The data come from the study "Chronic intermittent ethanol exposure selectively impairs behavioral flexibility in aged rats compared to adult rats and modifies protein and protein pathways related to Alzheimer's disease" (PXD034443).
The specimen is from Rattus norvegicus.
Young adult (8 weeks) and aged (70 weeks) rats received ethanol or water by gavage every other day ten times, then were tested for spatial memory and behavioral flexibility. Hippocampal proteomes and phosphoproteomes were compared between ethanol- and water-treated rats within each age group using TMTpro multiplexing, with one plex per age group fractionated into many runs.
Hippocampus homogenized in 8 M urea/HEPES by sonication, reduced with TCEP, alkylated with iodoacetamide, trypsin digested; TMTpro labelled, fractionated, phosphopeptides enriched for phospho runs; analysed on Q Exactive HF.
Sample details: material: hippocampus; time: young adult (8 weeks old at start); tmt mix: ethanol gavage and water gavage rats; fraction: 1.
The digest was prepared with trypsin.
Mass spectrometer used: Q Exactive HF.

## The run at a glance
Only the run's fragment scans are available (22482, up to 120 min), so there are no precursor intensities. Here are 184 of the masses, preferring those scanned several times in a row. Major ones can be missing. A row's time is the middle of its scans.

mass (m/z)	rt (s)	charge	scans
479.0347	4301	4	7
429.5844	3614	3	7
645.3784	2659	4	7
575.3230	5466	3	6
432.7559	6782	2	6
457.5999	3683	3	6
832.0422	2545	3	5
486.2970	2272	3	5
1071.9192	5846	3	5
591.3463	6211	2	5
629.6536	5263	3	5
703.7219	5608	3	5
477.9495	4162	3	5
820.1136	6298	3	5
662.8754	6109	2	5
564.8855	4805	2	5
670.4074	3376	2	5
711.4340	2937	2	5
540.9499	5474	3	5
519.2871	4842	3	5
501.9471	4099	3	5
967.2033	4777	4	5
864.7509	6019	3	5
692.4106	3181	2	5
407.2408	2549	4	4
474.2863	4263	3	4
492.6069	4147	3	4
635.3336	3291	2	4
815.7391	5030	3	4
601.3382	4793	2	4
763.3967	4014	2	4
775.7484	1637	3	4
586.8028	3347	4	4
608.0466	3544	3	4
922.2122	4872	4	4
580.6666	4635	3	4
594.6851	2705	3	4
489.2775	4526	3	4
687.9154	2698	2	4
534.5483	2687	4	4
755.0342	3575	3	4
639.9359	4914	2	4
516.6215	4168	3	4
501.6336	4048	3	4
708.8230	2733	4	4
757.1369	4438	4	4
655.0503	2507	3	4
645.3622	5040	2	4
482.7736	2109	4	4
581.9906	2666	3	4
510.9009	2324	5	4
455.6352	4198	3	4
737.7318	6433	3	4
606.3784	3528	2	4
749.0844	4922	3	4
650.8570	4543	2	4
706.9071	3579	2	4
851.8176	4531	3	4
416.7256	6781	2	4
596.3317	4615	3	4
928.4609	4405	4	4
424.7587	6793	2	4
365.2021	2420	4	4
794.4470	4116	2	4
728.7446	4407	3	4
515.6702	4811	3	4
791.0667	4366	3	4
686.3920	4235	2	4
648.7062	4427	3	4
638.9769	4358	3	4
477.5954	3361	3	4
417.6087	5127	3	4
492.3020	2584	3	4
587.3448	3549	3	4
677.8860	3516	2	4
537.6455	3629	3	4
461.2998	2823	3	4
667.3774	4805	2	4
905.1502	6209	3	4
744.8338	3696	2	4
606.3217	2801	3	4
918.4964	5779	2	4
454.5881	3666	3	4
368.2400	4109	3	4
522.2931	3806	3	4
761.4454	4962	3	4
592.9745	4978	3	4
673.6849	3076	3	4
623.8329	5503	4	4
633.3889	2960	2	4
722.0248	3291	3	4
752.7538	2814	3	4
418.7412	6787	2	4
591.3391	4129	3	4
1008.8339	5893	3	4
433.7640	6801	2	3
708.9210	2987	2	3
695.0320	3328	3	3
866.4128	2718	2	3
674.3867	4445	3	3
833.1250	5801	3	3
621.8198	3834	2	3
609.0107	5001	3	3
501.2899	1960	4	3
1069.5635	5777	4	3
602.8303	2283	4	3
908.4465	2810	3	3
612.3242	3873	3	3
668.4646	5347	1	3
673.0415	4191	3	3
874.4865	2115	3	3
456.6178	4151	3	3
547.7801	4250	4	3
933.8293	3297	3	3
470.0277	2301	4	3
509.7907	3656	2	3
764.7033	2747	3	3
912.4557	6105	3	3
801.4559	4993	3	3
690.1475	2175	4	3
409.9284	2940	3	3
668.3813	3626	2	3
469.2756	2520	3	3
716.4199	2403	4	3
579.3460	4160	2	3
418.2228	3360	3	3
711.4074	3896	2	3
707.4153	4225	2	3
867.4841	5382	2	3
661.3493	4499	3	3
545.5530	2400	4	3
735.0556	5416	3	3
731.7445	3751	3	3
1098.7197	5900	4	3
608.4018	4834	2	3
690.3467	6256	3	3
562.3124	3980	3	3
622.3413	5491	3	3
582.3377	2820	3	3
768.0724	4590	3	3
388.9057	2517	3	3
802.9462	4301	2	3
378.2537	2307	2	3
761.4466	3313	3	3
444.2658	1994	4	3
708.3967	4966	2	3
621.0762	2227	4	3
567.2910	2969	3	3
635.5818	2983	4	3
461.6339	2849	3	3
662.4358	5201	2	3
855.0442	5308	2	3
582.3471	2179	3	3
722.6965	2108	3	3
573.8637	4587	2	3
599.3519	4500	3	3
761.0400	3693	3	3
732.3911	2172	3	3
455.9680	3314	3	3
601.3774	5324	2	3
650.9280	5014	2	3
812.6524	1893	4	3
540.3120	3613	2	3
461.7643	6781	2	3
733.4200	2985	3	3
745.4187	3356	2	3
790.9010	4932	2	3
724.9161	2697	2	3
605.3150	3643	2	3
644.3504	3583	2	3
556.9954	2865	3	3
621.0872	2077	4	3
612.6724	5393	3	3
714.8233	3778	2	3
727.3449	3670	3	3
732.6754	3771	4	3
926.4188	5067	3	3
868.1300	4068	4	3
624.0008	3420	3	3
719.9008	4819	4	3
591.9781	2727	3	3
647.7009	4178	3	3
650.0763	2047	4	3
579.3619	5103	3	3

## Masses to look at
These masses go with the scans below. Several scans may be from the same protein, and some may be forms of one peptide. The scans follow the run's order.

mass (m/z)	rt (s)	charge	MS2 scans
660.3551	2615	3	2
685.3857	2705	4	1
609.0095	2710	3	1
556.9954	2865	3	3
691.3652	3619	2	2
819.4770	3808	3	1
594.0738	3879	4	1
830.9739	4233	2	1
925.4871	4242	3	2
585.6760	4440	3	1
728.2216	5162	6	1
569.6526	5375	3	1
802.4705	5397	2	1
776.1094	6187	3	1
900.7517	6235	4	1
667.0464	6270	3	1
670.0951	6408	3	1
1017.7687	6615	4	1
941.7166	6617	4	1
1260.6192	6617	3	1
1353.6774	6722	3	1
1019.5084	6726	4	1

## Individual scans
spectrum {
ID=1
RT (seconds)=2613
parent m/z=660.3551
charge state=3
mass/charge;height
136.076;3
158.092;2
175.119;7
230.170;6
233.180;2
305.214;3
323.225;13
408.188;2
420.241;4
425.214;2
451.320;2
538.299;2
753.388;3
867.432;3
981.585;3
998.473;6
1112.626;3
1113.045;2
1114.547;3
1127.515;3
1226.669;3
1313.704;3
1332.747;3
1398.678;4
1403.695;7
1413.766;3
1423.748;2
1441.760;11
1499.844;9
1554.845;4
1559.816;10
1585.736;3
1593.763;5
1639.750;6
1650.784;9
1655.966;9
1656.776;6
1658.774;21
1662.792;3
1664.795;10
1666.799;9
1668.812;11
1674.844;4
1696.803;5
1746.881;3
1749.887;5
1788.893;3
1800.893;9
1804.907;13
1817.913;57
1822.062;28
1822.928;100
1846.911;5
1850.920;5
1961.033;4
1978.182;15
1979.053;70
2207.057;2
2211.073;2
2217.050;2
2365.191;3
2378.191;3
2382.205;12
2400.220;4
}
Best hit: (+304.21)-DK(+304.21)EMNSQIYSR [high]
Source protein: Phospholipid-transporting ATPase (Atp9a, A0A8I6GI47)
Ion assignments:
ion	m/z
y1	175.119
y3	425.214
y4	538.299
y6	753.388
y7	867.432
y8	998.473
y9	1127.515
y10	1559.816
b1	420.241
b3	981.585
b4	1112.626
b5	1226.669
b6	1313.704
b7	1441.760
b8	1554.845
y1-NH3	158.092
y3-NH3	408.188
b7-H2O	1423.748
a7	1413.766
precursor	1979.053
Y immonium	136.076
cleaved tag	305.214

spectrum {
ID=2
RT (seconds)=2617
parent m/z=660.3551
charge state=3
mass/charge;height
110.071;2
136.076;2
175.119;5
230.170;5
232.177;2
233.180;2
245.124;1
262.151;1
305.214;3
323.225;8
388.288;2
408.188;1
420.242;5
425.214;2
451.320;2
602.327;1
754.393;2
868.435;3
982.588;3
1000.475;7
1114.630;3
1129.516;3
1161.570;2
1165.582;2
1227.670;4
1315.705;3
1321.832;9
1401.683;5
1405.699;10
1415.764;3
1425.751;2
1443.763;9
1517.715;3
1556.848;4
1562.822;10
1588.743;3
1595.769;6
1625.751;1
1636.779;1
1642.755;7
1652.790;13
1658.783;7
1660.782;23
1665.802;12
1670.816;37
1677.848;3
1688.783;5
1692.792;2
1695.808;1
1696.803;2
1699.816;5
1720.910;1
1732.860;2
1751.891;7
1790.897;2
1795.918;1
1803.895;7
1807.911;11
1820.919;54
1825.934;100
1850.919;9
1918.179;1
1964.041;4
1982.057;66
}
The same precursor as scan 1 and at about the same time. Recurring here: scan 1's b1, y1 and y3.
Best hit: (+304.21)-DK(+304.21)EMNSQIYSR [fairly high]
Source protein: Phospholipid-transporting ATPase (Atp9a, A0A8I6GI47)
Ion assignments:
ion	m/z
y1	175.119
y2	262.151
y3	425.214
b1	420.242
y2-NH3	245.124
y3-NH3	408.188
Y immonium	136.076
cleaved tag	305.214

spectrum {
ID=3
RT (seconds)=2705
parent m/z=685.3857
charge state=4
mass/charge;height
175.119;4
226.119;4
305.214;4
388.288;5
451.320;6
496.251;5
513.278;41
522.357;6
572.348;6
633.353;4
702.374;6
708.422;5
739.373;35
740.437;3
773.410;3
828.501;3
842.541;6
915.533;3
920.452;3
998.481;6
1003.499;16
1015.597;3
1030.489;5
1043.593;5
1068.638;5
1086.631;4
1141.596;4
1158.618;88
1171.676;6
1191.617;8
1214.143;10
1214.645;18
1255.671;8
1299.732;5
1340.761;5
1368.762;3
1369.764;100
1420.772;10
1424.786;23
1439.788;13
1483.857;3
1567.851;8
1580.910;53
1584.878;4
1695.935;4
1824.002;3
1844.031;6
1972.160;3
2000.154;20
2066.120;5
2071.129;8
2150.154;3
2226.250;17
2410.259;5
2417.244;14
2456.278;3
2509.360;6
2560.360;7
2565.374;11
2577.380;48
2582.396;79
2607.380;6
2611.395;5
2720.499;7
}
Best hit: (+304.21)-RQPAASQDPLAQK(+304.21)PEPPGSR [high]
Source protein: Phosphodiesterase (Pde2a, A0ABK0LZC4)
Ion assignments:
ion	m/z
y1	175.119
y5	513.278
y7	739.373
y8	1171.676
y9	1299.732
y11	1483.857
y12	1580.910
y13	1695.935
y14	1824.002
y18	2150.154
b5	828.501
b6	915.533
b7	1043.593
b8	1158.618
b9	1255.671
b10	1368.762
b11	1439.788
b12	1567.851
b13	2000.154
b15	2226.250
y5-NH3	496.251
b2-NH3	572.348
b4-NH3	740.437
b8-NH3	1141.596
a7	1015.597
a10	1340.761
a13	1972.160
precursor++	1369.764
internal-QP	226.119
internal-PLAQK(+304.21)	842.541
cleaved tag	305.214

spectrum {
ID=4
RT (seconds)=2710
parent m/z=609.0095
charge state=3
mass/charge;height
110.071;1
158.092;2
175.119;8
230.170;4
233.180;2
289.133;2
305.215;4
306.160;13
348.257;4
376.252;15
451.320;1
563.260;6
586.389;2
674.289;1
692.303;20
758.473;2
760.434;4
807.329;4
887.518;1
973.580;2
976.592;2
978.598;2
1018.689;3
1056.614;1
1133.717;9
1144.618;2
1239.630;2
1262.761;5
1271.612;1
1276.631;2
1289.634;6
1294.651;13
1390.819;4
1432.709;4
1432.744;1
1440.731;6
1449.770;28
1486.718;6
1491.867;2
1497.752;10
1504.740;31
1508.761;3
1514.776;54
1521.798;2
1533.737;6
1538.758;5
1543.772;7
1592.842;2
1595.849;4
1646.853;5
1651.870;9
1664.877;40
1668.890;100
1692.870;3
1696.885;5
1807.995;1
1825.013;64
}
Best hit: (+304.21)-APLK(+304.21)DEQEMR [high]
Source protein: RCR-type E3 ubiquitin transferase (Mycbp2, A0A8I6A2N3)
Ion assignments:
ion	m/z
y1	175.119
y2	306.160
y4	563.260
y5	692.303
y6	807.329
y7	1239.630
y9	1449.770
b1	376.252
b3	586.389
b4	1018.689
b5	1133.717
b6	1262.761
b7	1390.819
b8++	760.434
y1-NH3	158.092
y2-NH3	289.133
y5-H2O	674.289
y9-NH3	1432.744
a1	348.257
precursor	1825.013
internal-PLK(+304.21)D	758.473
internal-PLK(+304.21)DE	887.518
cleaved tag	305.215

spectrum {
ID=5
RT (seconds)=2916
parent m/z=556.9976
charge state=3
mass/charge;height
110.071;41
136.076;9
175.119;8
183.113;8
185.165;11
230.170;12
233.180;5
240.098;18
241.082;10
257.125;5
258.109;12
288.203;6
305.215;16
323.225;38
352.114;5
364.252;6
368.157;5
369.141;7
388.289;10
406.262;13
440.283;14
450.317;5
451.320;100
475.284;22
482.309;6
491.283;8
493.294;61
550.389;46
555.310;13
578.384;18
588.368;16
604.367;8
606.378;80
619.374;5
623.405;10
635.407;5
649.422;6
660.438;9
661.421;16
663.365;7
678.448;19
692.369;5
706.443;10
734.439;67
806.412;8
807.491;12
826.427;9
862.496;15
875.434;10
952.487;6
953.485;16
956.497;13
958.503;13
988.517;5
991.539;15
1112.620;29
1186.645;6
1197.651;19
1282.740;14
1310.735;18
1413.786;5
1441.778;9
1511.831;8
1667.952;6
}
Best hit: (+304.21)-TSLQQEQVK(+304.21) [high]
Source protein: RCR-type E3 ubiquitin transferase (Mycbp2, A0A8I6A2N3)
Ion assignments:
ion	m/z
y1	451.320
y2	550.389
y3	678.448
y4	807.491
b1	406.262
b2	493.294
b3	606.378
b4	734.439
b5	862.496
b6	991.539
y3-H2O	660.438
y3-NH3	661.421
b2-H2O	475.284
b3-H2O	588.368
a3	578.384
a4	706.443
internal-QE-H2O	240.098
internal-QQ	257.125
internal-QE	258.109
cleaved tag	305.215

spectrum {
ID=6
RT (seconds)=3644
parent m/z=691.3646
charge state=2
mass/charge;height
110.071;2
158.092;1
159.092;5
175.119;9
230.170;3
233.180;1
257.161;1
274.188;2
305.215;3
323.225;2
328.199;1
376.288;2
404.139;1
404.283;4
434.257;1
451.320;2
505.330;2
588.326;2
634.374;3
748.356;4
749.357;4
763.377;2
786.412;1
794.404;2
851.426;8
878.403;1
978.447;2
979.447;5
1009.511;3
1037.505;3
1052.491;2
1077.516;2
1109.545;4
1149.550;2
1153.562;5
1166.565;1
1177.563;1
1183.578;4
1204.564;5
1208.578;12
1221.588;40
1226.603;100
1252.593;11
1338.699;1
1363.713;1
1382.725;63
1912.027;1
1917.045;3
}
Best hit: (+304.21)-VTEC(+57.02)GWAVR [high]
Source protein: Cyclin-G-associated kinase (Gak, P97874)
Ion assignments:
ion	m/z
y1	175.119
y2	274.188
y5	588.326
y6	748.356
y8	978.447
b1	404.283
b2	505.330
b3	634.374
b4	794.404
b5	851.426
b6	1037.505
y1-NH3	158.092
y2-NH3	257.161
y3-NH3	328.199
a1	376.288
a6	1009.511
W immonium	159.092
cleaved tag	305.215

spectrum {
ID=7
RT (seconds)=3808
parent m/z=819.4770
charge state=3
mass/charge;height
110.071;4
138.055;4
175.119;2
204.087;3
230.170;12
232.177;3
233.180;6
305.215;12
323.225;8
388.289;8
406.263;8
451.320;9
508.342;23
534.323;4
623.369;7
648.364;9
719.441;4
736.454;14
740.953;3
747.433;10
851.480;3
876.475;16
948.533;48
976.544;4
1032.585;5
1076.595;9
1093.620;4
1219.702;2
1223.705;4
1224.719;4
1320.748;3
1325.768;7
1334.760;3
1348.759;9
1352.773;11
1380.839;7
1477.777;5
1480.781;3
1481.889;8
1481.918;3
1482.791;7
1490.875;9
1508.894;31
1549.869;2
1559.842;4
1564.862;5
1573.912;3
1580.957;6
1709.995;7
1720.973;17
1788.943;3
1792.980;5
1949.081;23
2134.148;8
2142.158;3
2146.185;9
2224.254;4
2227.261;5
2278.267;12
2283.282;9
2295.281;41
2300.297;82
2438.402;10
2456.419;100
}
Best hit: (+304.21)-TQNVEVTK(+304.21)PDIDGK(+304.21) [high]
Source protein: CD2-associated protein (Cd2ap, F1LRS8)
Ion assignments:
ion	m/z
y1	451.320
y2	508.342
y3	623.369
y4	736.454
y5	851.480
y6	948.533
y7	1380.839
y8	1481.889
y9	1580.957
y10	1709.995
b1	406.263
b2	534.323
b3	648.364
b4	747.433
b5	876.475
b7	1076.595
b8	1508.894
b10	1720.973
b12	1949.081
b8-H2O	1490.875
a4	719.441
precursor	2456.419
cleaved tag	305.215

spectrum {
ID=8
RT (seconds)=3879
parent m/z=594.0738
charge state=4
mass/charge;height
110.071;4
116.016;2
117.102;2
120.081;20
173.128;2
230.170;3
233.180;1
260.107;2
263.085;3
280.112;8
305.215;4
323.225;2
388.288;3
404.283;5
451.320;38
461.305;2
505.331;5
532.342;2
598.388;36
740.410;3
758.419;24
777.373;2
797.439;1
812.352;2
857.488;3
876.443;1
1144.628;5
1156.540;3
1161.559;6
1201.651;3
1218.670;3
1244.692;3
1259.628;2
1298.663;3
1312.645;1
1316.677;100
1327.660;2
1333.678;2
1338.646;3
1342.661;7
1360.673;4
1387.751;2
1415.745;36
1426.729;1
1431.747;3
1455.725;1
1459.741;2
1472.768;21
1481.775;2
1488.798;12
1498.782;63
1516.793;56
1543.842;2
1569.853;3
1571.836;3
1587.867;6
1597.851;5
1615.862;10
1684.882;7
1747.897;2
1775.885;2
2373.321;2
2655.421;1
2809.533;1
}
Best hit: (+304.21)-VTPQREEGDVTVC(+57.02)FK(+304.21) [high]
Source protein: Dynactin subunit 4 (Dctn4, Q9QUR2)
Ion assignments:
ion	m/z
y1	451.320
y2	598.388
y3	758.419
y4	857.488
b1	404.283
b2	505.331
b7	1144.628
b8	1201.651
b9	1316.677
b10	1415.745
b11	1516.793
b12	1615.862
b13	1775.885
y3-H2O	740.410
b9-H2O	1298.663
b11-H2O	1498.782
b12-H2O	1597.851
a10	1387.751
a11	1488.798
a12	1587.867
a13	1747.897
internal-VC(+57.02)	260.107
F immonium	120.081
cleaved tag	305.215

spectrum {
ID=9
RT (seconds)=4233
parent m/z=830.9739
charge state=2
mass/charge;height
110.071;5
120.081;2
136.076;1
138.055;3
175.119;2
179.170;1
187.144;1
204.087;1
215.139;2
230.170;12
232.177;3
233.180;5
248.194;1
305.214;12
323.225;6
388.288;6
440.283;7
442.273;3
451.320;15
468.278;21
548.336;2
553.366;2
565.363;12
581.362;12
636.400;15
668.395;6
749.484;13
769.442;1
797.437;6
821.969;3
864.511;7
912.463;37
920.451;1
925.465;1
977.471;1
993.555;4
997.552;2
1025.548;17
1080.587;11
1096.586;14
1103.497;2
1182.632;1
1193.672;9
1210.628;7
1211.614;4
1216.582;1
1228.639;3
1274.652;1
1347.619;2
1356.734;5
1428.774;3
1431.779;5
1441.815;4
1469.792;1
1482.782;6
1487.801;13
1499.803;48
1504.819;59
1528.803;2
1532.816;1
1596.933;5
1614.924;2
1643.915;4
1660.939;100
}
Best hit: (+304.21)-YLSEDIANK(+304.21) [high]
Source protein: 2-hydroxyacylsphingosine 1-beta-galactosyltransferase (Ugt8, Q09426)
Ion assignments:
ion	m/z
y1	451.320
y2	565.363
y3	636.400
y4	749.484
y5	864.511
y6	993.555
y7	1080.587
y8	1193.672
b1	468.278
b2	581.362
b3	668.395
b4	797.437
b5	912.463
b6	1025.548
b7	1096.586
b8	1210.628
y2-NH3	548.336
a1	440.283
a2	553.366
a4	769.442
a6	997.552
a8	1182.632
precursor-H2O++	821.969
precursor	1660.939
Y immonium	136.076
cleaved tag	305.214

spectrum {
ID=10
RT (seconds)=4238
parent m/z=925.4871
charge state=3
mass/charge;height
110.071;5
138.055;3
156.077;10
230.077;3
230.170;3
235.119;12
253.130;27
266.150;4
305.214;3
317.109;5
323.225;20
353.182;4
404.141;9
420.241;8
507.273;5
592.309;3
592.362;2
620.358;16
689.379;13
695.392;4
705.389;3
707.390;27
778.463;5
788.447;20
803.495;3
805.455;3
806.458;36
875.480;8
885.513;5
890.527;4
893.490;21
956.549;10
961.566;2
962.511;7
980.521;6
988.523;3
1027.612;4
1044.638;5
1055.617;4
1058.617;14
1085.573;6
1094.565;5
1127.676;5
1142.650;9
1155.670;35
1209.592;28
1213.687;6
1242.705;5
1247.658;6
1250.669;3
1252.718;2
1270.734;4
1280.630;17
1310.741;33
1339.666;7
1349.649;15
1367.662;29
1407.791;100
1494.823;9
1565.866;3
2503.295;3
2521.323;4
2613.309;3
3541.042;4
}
Best hit: unidentified

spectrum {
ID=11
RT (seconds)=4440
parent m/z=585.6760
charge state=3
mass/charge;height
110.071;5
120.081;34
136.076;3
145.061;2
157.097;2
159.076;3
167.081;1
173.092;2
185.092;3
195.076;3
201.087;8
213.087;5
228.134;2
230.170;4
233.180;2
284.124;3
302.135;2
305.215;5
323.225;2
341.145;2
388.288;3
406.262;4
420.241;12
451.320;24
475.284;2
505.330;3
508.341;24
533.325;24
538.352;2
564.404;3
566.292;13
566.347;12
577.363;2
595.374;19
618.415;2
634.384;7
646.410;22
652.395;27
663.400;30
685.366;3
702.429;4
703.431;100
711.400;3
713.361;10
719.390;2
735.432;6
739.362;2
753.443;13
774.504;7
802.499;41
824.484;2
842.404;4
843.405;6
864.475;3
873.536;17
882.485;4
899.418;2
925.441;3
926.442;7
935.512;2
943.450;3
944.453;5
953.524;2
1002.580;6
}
Best hit: (+304.21)-DIIGVAETGSGK(+304.21) [high]
Source protein: Probable ATP-dependent RNA helicase DDX23 (Ddx23, A6KC96)
Ion assignments:
ion	m/z
y1	451.320
y2	508.341
y3	595.374
y4	652.395
y5	753.443
y6	882.485
y7	953.524
b1	420.241
b2	533.325
b3	646.410
b4	703.431
b5	802.499
b6	873.536
b7	1002.580
y3-H2O	577.363
y4-H2O	634.384
y5-H2O	735.432
y6-H2O	864.475
y7-H2O	935.512
a2	505.330
a3	618.415
a5	774.504
internal-GS	145.061
internal-GV	157.097
internal-TG	159.076
internal-AE-CO	173.092
internal-AE	201.087
internal-GVA	228.134
internal-AET-H2O	284.124
internal-AET	302.135
cleaved tag	305.215

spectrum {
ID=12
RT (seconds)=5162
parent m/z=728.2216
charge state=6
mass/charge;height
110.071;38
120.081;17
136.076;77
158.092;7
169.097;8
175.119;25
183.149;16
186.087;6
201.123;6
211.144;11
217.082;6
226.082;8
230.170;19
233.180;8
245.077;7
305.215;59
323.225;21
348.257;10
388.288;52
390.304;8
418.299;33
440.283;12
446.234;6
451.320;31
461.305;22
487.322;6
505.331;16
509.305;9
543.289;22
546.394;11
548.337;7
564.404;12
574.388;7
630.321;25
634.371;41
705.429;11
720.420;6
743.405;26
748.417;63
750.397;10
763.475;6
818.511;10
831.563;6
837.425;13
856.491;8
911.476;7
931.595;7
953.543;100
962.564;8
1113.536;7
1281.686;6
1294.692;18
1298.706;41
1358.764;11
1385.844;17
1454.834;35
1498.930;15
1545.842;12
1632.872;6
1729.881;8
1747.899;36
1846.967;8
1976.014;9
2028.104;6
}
Best hit: (+304.21)-ISENYSDK(+304.21)SDVENADESSSSILK(+304.21)PLISPAAER [high]
Source protein: Electrogenic sodium bicarbonate cotransporter 1 (Slc4a4, Q9JI66)
Ion assignments:
ion	m/z
y1	175.119
y4	446.234
y5	543.289
y6	630.321
y7	743.405
y8	856.491
y9	953.543
y10	1385.844
y11	1498.930
b1	418.299
b2	505.331
b3	634.371
b4	748.417
b5	911.476
b7	1113.536
b8	1545.842
b9	1632.872
b10	1747.899
b11	1846.967
b12	1976.014
y1-NH3	158.092
b2-H2O	487.322
b10-H2O	1729.881
a1	390.304
a4	720.420
internal-PA	169.097
internal-PL-CO	183.149
internal-NA	186.087
internal-SI	201.123
internal-PL	211.144
internal-SE	217.082
internal-DE	245.077
internal-LK(+304.21)	546.394
internal-DK(+304.21)	548.337
internal-DK(+304.21)SD	750.397
Y immonium	136.076
cleaved tag	305.215

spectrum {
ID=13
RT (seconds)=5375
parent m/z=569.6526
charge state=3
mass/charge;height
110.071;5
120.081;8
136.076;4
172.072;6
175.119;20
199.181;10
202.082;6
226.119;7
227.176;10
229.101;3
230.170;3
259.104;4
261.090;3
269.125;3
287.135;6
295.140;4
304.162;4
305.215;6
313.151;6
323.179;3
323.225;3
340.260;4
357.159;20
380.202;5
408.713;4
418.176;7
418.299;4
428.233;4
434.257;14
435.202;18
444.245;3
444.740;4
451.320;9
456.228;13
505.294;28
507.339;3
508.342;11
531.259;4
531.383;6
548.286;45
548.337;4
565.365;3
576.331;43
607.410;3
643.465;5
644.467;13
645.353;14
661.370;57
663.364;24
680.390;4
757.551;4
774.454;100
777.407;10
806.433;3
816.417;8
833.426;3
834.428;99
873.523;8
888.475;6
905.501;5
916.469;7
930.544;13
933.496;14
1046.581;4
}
Best hit: (+304.21)-EAASNGVLLLMER [high]
Source protein: Cerebellin-2 (Cbln2, P98087)
Ion assignments:
ion	m/z
y1	175.119
y2	304.162
y3	435.202
y4	548.286
y5	661.370
y6	774.454
y7	873.523
y8	930.544
b1	434.257
b2	505.294
b3	576.331
b4	663.364
b5	777.407
b6	834.428
b7	933.496
b8	1046.581
y2-NH3	287.135
y3-NH3	418.176
y4-NH3	531.259
b4-H2O	645.353
b6-H2O	816.417
b7-NH3	916.469
a3	548.337
a6	806.433
a7	905.501
internal-NG	172.072
internal-LL-CO	199.181
internal-SN	202.082
internal-LL	227.176
internal-SNG	259.104
internal-ME	261.090
internal-LLL	340.260
cleaved tag	305.215

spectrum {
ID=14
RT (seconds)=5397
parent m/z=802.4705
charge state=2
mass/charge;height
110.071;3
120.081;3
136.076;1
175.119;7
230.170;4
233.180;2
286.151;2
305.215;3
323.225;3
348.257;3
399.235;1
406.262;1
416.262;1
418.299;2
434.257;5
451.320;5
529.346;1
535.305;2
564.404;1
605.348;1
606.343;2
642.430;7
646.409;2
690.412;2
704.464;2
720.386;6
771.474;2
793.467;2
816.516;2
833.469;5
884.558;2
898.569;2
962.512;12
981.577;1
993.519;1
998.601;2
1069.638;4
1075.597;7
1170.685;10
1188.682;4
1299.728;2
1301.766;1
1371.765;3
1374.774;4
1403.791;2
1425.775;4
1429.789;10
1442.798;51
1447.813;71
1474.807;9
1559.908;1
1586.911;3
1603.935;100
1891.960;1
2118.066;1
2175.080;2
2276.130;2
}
Best hit: (+304.21)-ETANLELLLQR [high]
Source protein: Rap guanine nucleotide exchange factor like 1 (Rapgefl1, A0A8J8XFA0)
Ion assignments:
ion	m/z
y1	175.119
y3	416.262
y4	529.346
y5	642.430
y6	771.474
y7	884.558
y8	998.601
y9	1069.638
y10	1170.685
b1	434.257
b2	535.305
b3	606.343
b4	720.386
b5	833.469
b6	962.512
b7	1075.597
b8	1188.682
b9	1301.766
y2-NH3	286.151
y3-NH3	399.235
y8-NH3	981.577
a1	406.262
precursor-H2O++	793.467
precursor	1603.935
cleaved tag	305.215

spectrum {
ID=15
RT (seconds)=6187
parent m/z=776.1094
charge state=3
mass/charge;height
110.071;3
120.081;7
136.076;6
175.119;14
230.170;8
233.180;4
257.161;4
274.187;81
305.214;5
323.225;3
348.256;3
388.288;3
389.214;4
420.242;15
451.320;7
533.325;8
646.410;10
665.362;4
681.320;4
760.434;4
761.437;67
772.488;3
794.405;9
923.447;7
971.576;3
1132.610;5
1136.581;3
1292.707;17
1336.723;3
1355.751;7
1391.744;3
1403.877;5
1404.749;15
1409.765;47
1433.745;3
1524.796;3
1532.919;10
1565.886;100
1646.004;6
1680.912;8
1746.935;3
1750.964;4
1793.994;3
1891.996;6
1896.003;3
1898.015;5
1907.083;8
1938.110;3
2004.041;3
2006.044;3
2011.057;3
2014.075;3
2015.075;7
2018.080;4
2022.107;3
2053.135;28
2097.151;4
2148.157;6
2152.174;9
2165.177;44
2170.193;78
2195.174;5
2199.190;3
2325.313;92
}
Best hit: (+304.21)-DLLDPIK(+304.21)ELYEDVR [high]
Source protein: RCR-type E3 ubiquitin transferase (Mycbp2, A0A8I6A2N3)
Ion assignments:
ion	m/z
y1	175.119
y2	274.187
y3	389.214
y5	681.320
y6	794.405
y7	923.447
y8	1355.751
y10	1565.886
y11	1680.912
y12	1793.994
y13	1907.083
b1	420.242
b2	533.325
b3	646.410
b4	761.437
b6	971.576
b7	1403.877
b8	1532.919
b9	1646.004
b11	1938.110
b12	2053.135
y2-NH3	257.161
internal-PIK(+304.21)E	772.488
Y immonium	136.076
cleaved tag	305.214

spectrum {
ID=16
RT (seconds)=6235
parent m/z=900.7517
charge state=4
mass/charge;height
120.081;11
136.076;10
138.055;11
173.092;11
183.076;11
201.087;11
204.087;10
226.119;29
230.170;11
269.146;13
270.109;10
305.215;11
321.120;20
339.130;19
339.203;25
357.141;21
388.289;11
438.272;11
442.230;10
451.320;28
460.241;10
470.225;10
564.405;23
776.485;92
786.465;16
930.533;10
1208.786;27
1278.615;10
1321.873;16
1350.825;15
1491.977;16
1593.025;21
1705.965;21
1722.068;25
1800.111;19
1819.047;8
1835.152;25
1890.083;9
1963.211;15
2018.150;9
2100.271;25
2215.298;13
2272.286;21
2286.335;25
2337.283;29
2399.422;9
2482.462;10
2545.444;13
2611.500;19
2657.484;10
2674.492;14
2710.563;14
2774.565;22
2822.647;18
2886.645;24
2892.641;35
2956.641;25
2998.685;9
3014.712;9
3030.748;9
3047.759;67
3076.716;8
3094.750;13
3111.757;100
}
Best hit: EASSLPQLVEM(+15.99)IADHQIETGLLK(+304.21)PDLK(+304.21) [fairly high]; EASSLP(+15.99)QLVEMIADHQIETGLLK(+304.21)PDLK(+304.21) [very low]
Positional isomers that this scan does not fully resolve.
Source protein: Electrogenic sodium bicarbonate cotransporter 1 (Slc4a4, Q9JI66)
Ion assignments for the first candidate:
ion	m/z
y1	451.320
y2	564.405
y4	776.485
y5	1208.786
y6	1321.873
y8	1491.977
y9	1593.025
y10	1722.068
y11	1835.152
y12	1963.211
y13	2100.271
y14	2215.298
y15	2286.335
y16	2399.422
y19	2774.565
b2	201.087
y17-CH4SO	2482.462
y18-CH4SO	2611.500
y18-H2O	2657.484
y19-CH4SO	2710.563
y21-NH3	2998.685
y22-H2O	3094.750
b2-H2O	183.076
b3-H2O	270.109
b4-H2O	357.141
b5-H2O	470.225
a2	173.092
internal-LPQ	339.203
internal-PQLV	438.272
cleaved tag	305.215

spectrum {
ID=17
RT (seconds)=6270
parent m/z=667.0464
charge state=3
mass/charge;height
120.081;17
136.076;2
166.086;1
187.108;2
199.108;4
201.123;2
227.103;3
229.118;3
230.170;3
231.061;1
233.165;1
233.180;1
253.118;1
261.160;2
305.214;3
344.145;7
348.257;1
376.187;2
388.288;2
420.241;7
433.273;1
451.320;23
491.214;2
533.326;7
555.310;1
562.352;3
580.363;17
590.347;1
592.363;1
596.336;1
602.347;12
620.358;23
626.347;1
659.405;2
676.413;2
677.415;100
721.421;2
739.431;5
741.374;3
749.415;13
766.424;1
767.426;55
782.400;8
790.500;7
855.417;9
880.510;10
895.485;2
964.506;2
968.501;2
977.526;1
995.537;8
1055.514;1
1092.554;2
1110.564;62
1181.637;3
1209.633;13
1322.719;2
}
Best hit: (+304.21)-DLSFLDDVIPEK(+304.21) [high]
Source protein: Electrogenic sodium bicarbonate cotransporter 1 (Slc4a4, Q9JI66)
Ion assignments:
ion	m/z
y1	451.320
y2	580.363
y3	677.415
y4	790.500
b1	420.241
b2	533.326
b3	620.358
b4	767.426
b5	880.510
b6	995.537
b7	1110.564
b8	1209.633
b9	1322.719
y2-H2O	562.352
y3-H2O	659.405
b3-H2O	602.347
b4-H2O	749.415
b6-H2O	977.526
b7-H2O	1092.554
a3	592.363
a4	739.431
a8	1181.637
internal-PE-CO	199.108
internal-LS	201.123
internal-PE	227.103
internal-LD	229.118
internal-DD	231.061
internal-FL-CO	233.165
internal-FL	261.160
internal-LDD	344.145
internal-FLD	376.187
internal-FLDD	491.214
F immonium	120.081
cleaved tag	305.214

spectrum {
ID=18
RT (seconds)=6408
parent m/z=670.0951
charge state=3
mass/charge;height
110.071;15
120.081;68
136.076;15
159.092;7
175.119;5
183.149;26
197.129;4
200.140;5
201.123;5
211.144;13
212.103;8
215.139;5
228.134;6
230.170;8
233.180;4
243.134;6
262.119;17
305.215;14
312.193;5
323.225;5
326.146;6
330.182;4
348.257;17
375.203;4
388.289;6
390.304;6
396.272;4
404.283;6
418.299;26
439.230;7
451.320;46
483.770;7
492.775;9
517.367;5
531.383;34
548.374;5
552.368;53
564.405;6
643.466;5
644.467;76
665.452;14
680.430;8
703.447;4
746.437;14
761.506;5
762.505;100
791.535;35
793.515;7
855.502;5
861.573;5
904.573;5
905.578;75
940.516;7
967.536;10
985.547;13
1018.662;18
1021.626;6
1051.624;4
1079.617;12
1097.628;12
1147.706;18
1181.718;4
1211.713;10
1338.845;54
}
Best hit: (+304.21)-ILIFNIEVPITK(+304.21) [high]
Source protein: HBS1-like protein (Hbs1l, Q6AXM7)
Ion assignments:
ion	m/z
y1	451.320
y2	552.368
y3	665.452
y4	762.505
y5	861.573
b1	418.299
b2	531.383
b3	644.467
b4	791.535
b5	905.578
b6	1018.662
b7	1147.706
a1	390.304
internal-PI-CO	183.149
internal-VP	197.129
internal-NI-CO	200.140
internal-PI	211.144
internal-IT	215.139
internal-NI	228.134
internal-IE	243.134
internal-FN	262.119
internal-PIT	312.193
internal-IFN	375.203
F immonium	120.081
cleaved tag	305.215

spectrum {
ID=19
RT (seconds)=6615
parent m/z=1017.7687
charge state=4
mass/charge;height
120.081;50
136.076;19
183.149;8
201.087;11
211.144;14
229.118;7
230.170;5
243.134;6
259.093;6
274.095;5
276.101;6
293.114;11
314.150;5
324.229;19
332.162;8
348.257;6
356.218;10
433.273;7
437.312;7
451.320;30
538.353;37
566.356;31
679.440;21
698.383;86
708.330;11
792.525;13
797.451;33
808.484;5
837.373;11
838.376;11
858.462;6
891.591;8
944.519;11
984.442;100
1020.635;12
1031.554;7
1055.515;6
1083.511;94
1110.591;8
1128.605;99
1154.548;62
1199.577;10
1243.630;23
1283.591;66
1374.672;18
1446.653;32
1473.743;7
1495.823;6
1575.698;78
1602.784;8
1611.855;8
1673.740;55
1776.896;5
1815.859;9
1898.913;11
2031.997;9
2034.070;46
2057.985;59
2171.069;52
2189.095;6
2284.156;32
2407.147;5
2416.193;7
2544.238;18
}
Best hit: (+304.21)-QC(+57.02)DEFVAEYEPLLLEILVEVMDPSFVC(+57.02)SK(+304.21) [high]
Source protein: Prosaposin (Psap, P10960)
Ion assignments:
ion	m/z
y1	451.320
y2	538.353
y3	698.383
y4	797.451
y5	944.519
y6	1031.554
y7	1128.605
y8	1243.630
y9	1374.672
y10	1473.743
y11	1602.784
b1	433.273
b3	708.330
b4	837.373
b5	984.442
b6	1083.511
b7	1154.548
b8	1283.591
b9	1446.653
b10	1575.698
b13	1898.913
y7-H2O	1110.591
a6	1055.515
internal-PL-CO	183.149
internal-AE	201.087
internal-PL	211.144
internal-VE	229.118
internal-LE	243.134
internal-EY	293.114
internal-PSF-H2O	314.150
internal-PLL	324.229
internal-PSF	332.162
internal-LLE	356.218
internal-PLLL	437.312
internal-PLLLE	566.356
internal-PLLLEI	679.440
F immonium	120.081
Y immonium	136.076
b4 iso1	838.376

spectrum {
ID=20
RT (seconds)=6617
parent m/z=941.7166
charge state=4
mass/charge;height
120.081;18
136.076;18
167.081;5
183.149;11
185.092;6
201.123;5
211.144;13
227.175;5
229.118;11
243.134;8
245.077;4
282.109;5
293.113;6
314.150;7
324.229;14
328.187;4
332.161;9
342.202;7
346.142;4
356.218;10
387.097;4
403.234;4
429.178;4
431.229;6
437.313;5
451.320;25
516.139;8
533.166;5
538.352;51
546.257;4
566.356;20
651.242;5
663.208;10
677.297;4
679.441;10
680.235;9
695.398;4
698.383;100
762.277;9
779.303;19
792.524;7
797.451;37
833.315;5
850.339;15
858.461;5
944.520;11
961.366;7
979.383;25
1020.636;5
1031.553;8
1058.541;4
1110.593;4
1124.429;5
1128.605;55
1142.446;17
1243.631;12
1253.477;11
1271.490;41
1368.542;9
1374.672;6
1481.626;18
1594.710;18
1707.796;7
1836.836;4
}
Compared with scan 19, the neutral mass is about 304.21 Da lighter. Recurring here: scan 19's y2, y3, y4, y5, y6, y7, y8 and y9. Moved by the same mass: that scan's b4 to 533.166, b5 to 680.235, b6 to 779.303, b7 to 850.339, b8 to 979.383.
Best hit: QC(+57.02)DEFVAEYEPLLLEILVEVMDPSFVC(+57.02)SK(+304.21) [high]
Source protein: Prosaposin (Psap, P10960)
Ion assignments:
ion	m/z
y1	451.320
y2	538.352
y3	698.383
y4	797.451
y5	944.520
y6	1031.553
y7	1128.605
y8	1243.631
y9	1374.672
b4	533.166
b5	680.235
b6	779.303
b7	850.339
b8	979.383
b9	1142.446
b10	1271.490
b11	1368.542
b12	1481.626
b13	1594.710
b14	1707.796
b15	1836.836
y7-H2O	1110.593
b3-NH3	387.097
b4-NH3	516.139
b5-NH3	663.208
b6-NH3	762.277
b7-NH3	833.315
b8-H2O	961.366
b9-H2O	1124.429
b10-H2O	1253.477
internal-PS-H2O	167.081
internal-PL-CO	183.149
internal-PS	185.092
internal-VE-CO	201.123
internal-PL	211.144
internal-LL	227.175
internal-VE	229.118
internal-LE	243.134
internal-DE	245.077
internal-EY	293.113
internal-PSF-H2O	314.150
internal-PLL	324.229
internal-VEV	328.187
internal-PSF	332.161
internal-LVE	342.202
internal-VMD	346.142
internal-LLE	356.218
internal-PSFV	431.229
internal-PLLL	437.313
internal-PLLLE	566.356
internal-PLLLEI	679.441
F immonium	120.081
Y immonium	136.076

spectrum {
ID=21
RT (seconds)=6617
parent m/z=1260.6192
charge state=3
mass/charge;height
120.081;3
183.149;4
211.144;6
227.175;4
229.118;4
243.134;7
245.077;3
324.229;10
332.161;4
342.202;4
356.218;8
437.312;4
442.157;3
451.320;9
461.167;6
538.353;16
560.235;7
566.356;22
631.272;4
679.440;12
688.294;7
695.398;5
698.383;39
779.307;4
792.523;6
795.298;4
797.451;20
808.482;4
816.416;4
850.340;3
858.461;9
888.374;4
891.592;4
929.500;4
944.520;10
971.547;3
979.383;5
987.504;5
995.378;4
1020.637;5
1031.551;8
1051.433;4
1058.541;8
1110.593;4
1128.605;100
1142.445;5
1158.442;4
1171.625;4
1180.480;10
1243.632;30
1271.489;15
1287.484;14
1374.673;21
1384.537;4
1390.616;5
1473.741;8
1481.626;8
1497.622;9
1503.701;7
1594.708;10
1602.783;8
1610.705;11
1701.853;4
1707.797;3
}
Against scan 20, the neutral mass is about 16.00 Da heavier. Shared peaks include that scan's y2, y3, y4, y5, y6, y7, y8 and y9. Moved by the same mass: scan 20's b11 to 1384.537, b12 to 1497.622, b13 to 1610.705.
Best hit: QC(+57.02)DEFVAEYEP(+15.99)LLLEILVEVMDPSFVC(+57.02)SK(+304.21) [high]
Source protein: Prosaposin (Psap, P10960)
Ion assignments:
ion	m/z
y1	451.320
y2	538.353
y3	698.383
y4	797.451
y5	944.520
y6	1031.551
y7	1128.605
y8	1243.632
y9	1374.673
y10	1473.741
y11	1602.783
y12	1701.853
b6	779.307
b7	850.340
b8	979.383
b9	1142.445
b10	1271.489
b11	1384.537
b12	1497.622
b13	1610.705
y7-H2O	1110.593
internal-LL	227.175
internal-VE	229.118
internal-LE	243.134
internal-DE	245.077
internal-PSF	332.161
internal-LVE	342.202
internal-LLE	356.218
F immonium	120.081

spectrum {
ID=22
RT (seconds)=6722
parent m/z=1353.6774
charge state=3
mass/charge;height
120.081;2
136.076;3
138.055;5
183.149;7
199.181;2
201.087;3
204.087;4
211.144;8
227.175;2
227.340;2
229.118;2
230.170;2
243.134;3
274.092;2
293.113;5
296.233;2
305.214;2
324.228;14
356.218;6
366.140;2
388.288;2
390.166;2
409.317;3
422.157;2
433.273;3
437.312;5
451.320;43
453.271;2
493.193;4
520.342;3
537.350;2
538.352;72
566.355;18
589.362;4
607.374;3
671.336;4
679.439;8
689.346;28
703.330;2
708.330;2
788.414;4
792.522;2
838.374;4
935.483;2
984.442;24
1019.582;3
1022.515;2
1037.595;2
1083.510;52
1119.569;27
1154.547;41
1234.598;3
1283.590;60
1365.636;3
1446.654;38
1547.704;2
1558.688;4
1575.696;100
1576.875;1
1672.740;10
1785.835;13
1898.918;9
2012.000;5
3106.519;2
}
Relative to scan 19, the neutral mass is about 9.04 Da lighter. Shared peaks include that scan's b6, b7, b8, b9, b10, b13, y1 and y2. Shifted by that mass: scan 19's y3 to 689.346, y4 to 788.414, y5 to 935.483, y6 to 1022.515, y7 to 1119.569.
Best hit: (+304.21)-QC(+57.02)DEFVAEYEPLLLEILVEVMDPSFVC(+47.98)SK(+304.21) [fairly high]
Source protein: Prosaposin (Psap, P10960)
Ion assignments:
ion	m/z
y1	451.320
y2	538.352
y3	689.346
y4	788.414
y5	935.483
y6	1022.515
y7	1119.569
y8	1234.598
y9	1365.636
b1	433.273
b3	708.330
b5	984.442
b6	1083.510
b7	1154.547
b8	1283.590
b9	1446.654
b10	1575.696
b11	1672.740
b12	1785.835
b13	1898.918
b14	2012.000
y2-H2O	520.342
y3-H2O	671.336
b24-H2O	3106.519
a10	1547.704
internal-PL-CO	183.149
internal-LL-CO	199.181
internal-AE	201.087
internal-PL	211.144
internal-LL	227.175
internal-VE	229.118
internal-LE	243.134
internal-EY	293.113
internal-PLL	324.228
internal-LLE	356.218
internal-YEP	390.166
internal-EYE	422.157
internal-PLLL	437.312
internal-EPLL	453.271
internal-AEYE	493.193
internal-PLLLE	566.355
internal-PLLLEI	679.439
F immonium	120.081
Y immonium	136.076
cleaved tag	305.214

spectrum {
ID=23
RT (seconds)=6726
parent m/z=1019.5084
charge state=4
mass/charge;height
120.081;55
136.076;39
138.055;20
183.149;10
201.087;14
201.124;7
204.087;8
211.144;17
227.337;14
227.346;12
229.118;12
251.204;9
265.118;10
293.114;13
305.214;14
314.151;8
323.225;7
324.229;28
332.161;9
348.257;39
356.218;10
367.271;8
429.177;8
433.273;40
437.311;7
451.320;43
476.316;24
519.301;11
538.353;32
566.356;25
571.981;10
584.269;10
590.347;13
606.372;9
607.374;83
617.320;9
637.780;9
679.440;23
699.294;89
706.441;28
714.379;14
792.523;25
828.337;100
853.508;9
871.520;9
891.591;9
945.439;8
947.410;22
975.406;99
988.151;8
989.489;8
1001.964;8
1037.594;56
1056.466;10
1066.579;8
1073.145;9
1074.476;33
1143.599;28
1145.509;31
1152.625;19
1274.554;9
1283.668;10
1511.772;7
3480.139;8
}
Best hit: (+304.21)-QC(+47.98)DEFVAEYEPLLLEILVEVM(+15.99)DPSFVC(+57.02)SK(+304.21) [very low]
Source protein: Prosaposin (Psap, P10960), if the peptide is right
Ion assignments:
ion	m/z
y1	451.320
y2	538.353
b1	433.273
b2	584.269
b3	699.294
b4	828.337
b5	975.406
b6	1074.476
b7	1145.509
b8	1274.554
b6-H2O	1056.466
a5	947.410
internal-PL-CO	183.149
internal-AE	201.087
internal-VE-CO	201.124
internal-PL	211.144
internal-VE	229.118
internal-EY-CO	265.118
internal-EY	293.114
internal-PSF-H2O	314.151
internal-PLL	324.229
internal-PSF	332.161
internal-LLE	356.218
internal-PLLL	437.311
internal-PLLLE	566.356
internal-PLLLEI	679.440
F immonium	120.081
Y immonium	136.076
cleaved tag	305.214

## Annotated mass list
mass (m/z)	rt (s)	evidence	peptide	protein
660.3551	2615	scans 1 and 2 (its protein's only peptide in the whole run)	(+304.21)-DK(+304.21)EMNSQIYSR	Atp9a (rests on one peptide)
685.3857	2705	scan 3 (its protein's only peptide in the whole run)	(+304.21)-RQPAASQDPLAQK(+304.21)PEPPGSR	Pde2a (rests on one peptide)
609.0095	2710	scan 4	(+304.21)-APLK(+304.21)DEQEMR	Mycbp2
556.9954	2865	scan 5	(+304.21)-TSLQQEQVK(+304.21)	Mycbp2
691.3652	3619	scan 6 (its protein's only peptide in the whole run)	(+304.21)-VTEC(+57.02)GWAVR	Gak (rests on one peptide)
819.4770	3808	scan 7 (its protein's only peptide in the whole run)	(+304.21)-TQNVEVTK(+304.21)PDIDGK(+304.21)	Cd2ap (rests on one peptide)
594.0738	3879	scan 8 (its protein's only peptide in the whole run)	(+304.21)-VTPQREEGDVTVC(+57.02)FK(+304.21)	Dctn4 (rests on one peptide)
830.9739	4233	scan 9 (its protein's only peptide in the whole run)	(+304.21)-YLSEDIANK(+304.21)	Ugt8 (rests on one peptide)
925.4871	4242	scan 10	unassigned	-
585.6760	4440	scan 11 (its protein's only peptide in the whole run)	(+304.21)-DIIGVAETGSGK(+304.21)	Ddx23 (rests on one peptide)
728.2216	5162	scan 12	(+304.21)-ISENYSDK(+304.21)SDVENADESSSSILK(+304.21)PLISPAAER	Slc4a4
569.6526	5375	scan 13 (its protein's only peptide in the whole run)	(+304.21)-EAASNGVLLLMER	Cbln2 (rests on one peptide)
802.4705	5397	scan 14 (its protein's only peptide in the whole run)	(+304.21)-ETANLELLLQR	Rapgefl1 (rests on one peptide)
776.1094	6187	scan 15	(+304.21)-DLLDPIK(+304.21)ELYEDVR	Mycbp2
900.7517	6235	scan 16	EASSLPQLVEM(+15.99)IADHQIETGLLK(+304.21)PDLK(+304.21) (site uncertain)	Slc4a4
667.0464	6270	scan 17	(+304.21)-DLSFLDDVIPEK(+304.21)	Slc4a4
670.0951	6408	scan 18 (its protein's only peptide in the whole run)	(+304.21)-ILIFNIEVPITK(+304.21)	Hbs1l (rests on one peptide)
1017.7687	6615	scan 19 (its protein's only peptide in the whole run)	(+304.21)-QC(+57.02)DEFVAEYEPLLLEILVEVMDPSFVC(+57.02)SK(+304.21)	Psap (rests on one peptide)
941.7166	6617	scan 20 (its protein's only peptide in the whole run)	QC(+57.02)DEFVAEYEPLLLEILVEVMDPSFVC(+57.02)SK(+304.21)	Psap (rests on one peptide)
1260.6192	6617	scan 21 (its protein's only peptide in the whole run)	QC(+57.02)DEFVAEYEP(+15.99)LLLEILVEVMDPSFVC(+57.02)SK(+304.21)	Psap (rests on one peptide)
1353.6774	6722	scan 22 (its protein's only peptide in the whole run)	(+304.21)-QC(+57.02)DEFVAEYEPLLLEILVEVMDPSFVC(+47.98)SK(+304.21)	Psap (rests on one peptide)
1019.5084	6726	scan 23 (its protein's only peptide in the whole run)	(+304.21)-QC(+47.98)DEFVAEYEPLLLEILVEVM(+15.99)DPSFVC(+57.02)SK(+304.21) (only a guess)	Psap, if the peptide is right (rests on one peptide)

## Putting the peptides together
- Scans 4, 5 and 15: 3 peptides of RCR-type E3 ubiquitin transferase (Mycbp2, A0A8I6A2N3). These scans cover residues 2431-2439, 3165-3174 and 4676-4689 of its 4865 residues.
- Scans 12, 16 and 17: 3 peptides of Electrogenic sodium bicarbonate cotransporter 1 (Slc4a4, Q9JI66). These scans cover residues 60-91, 175-201 and 998-1009 of its 1079 residues.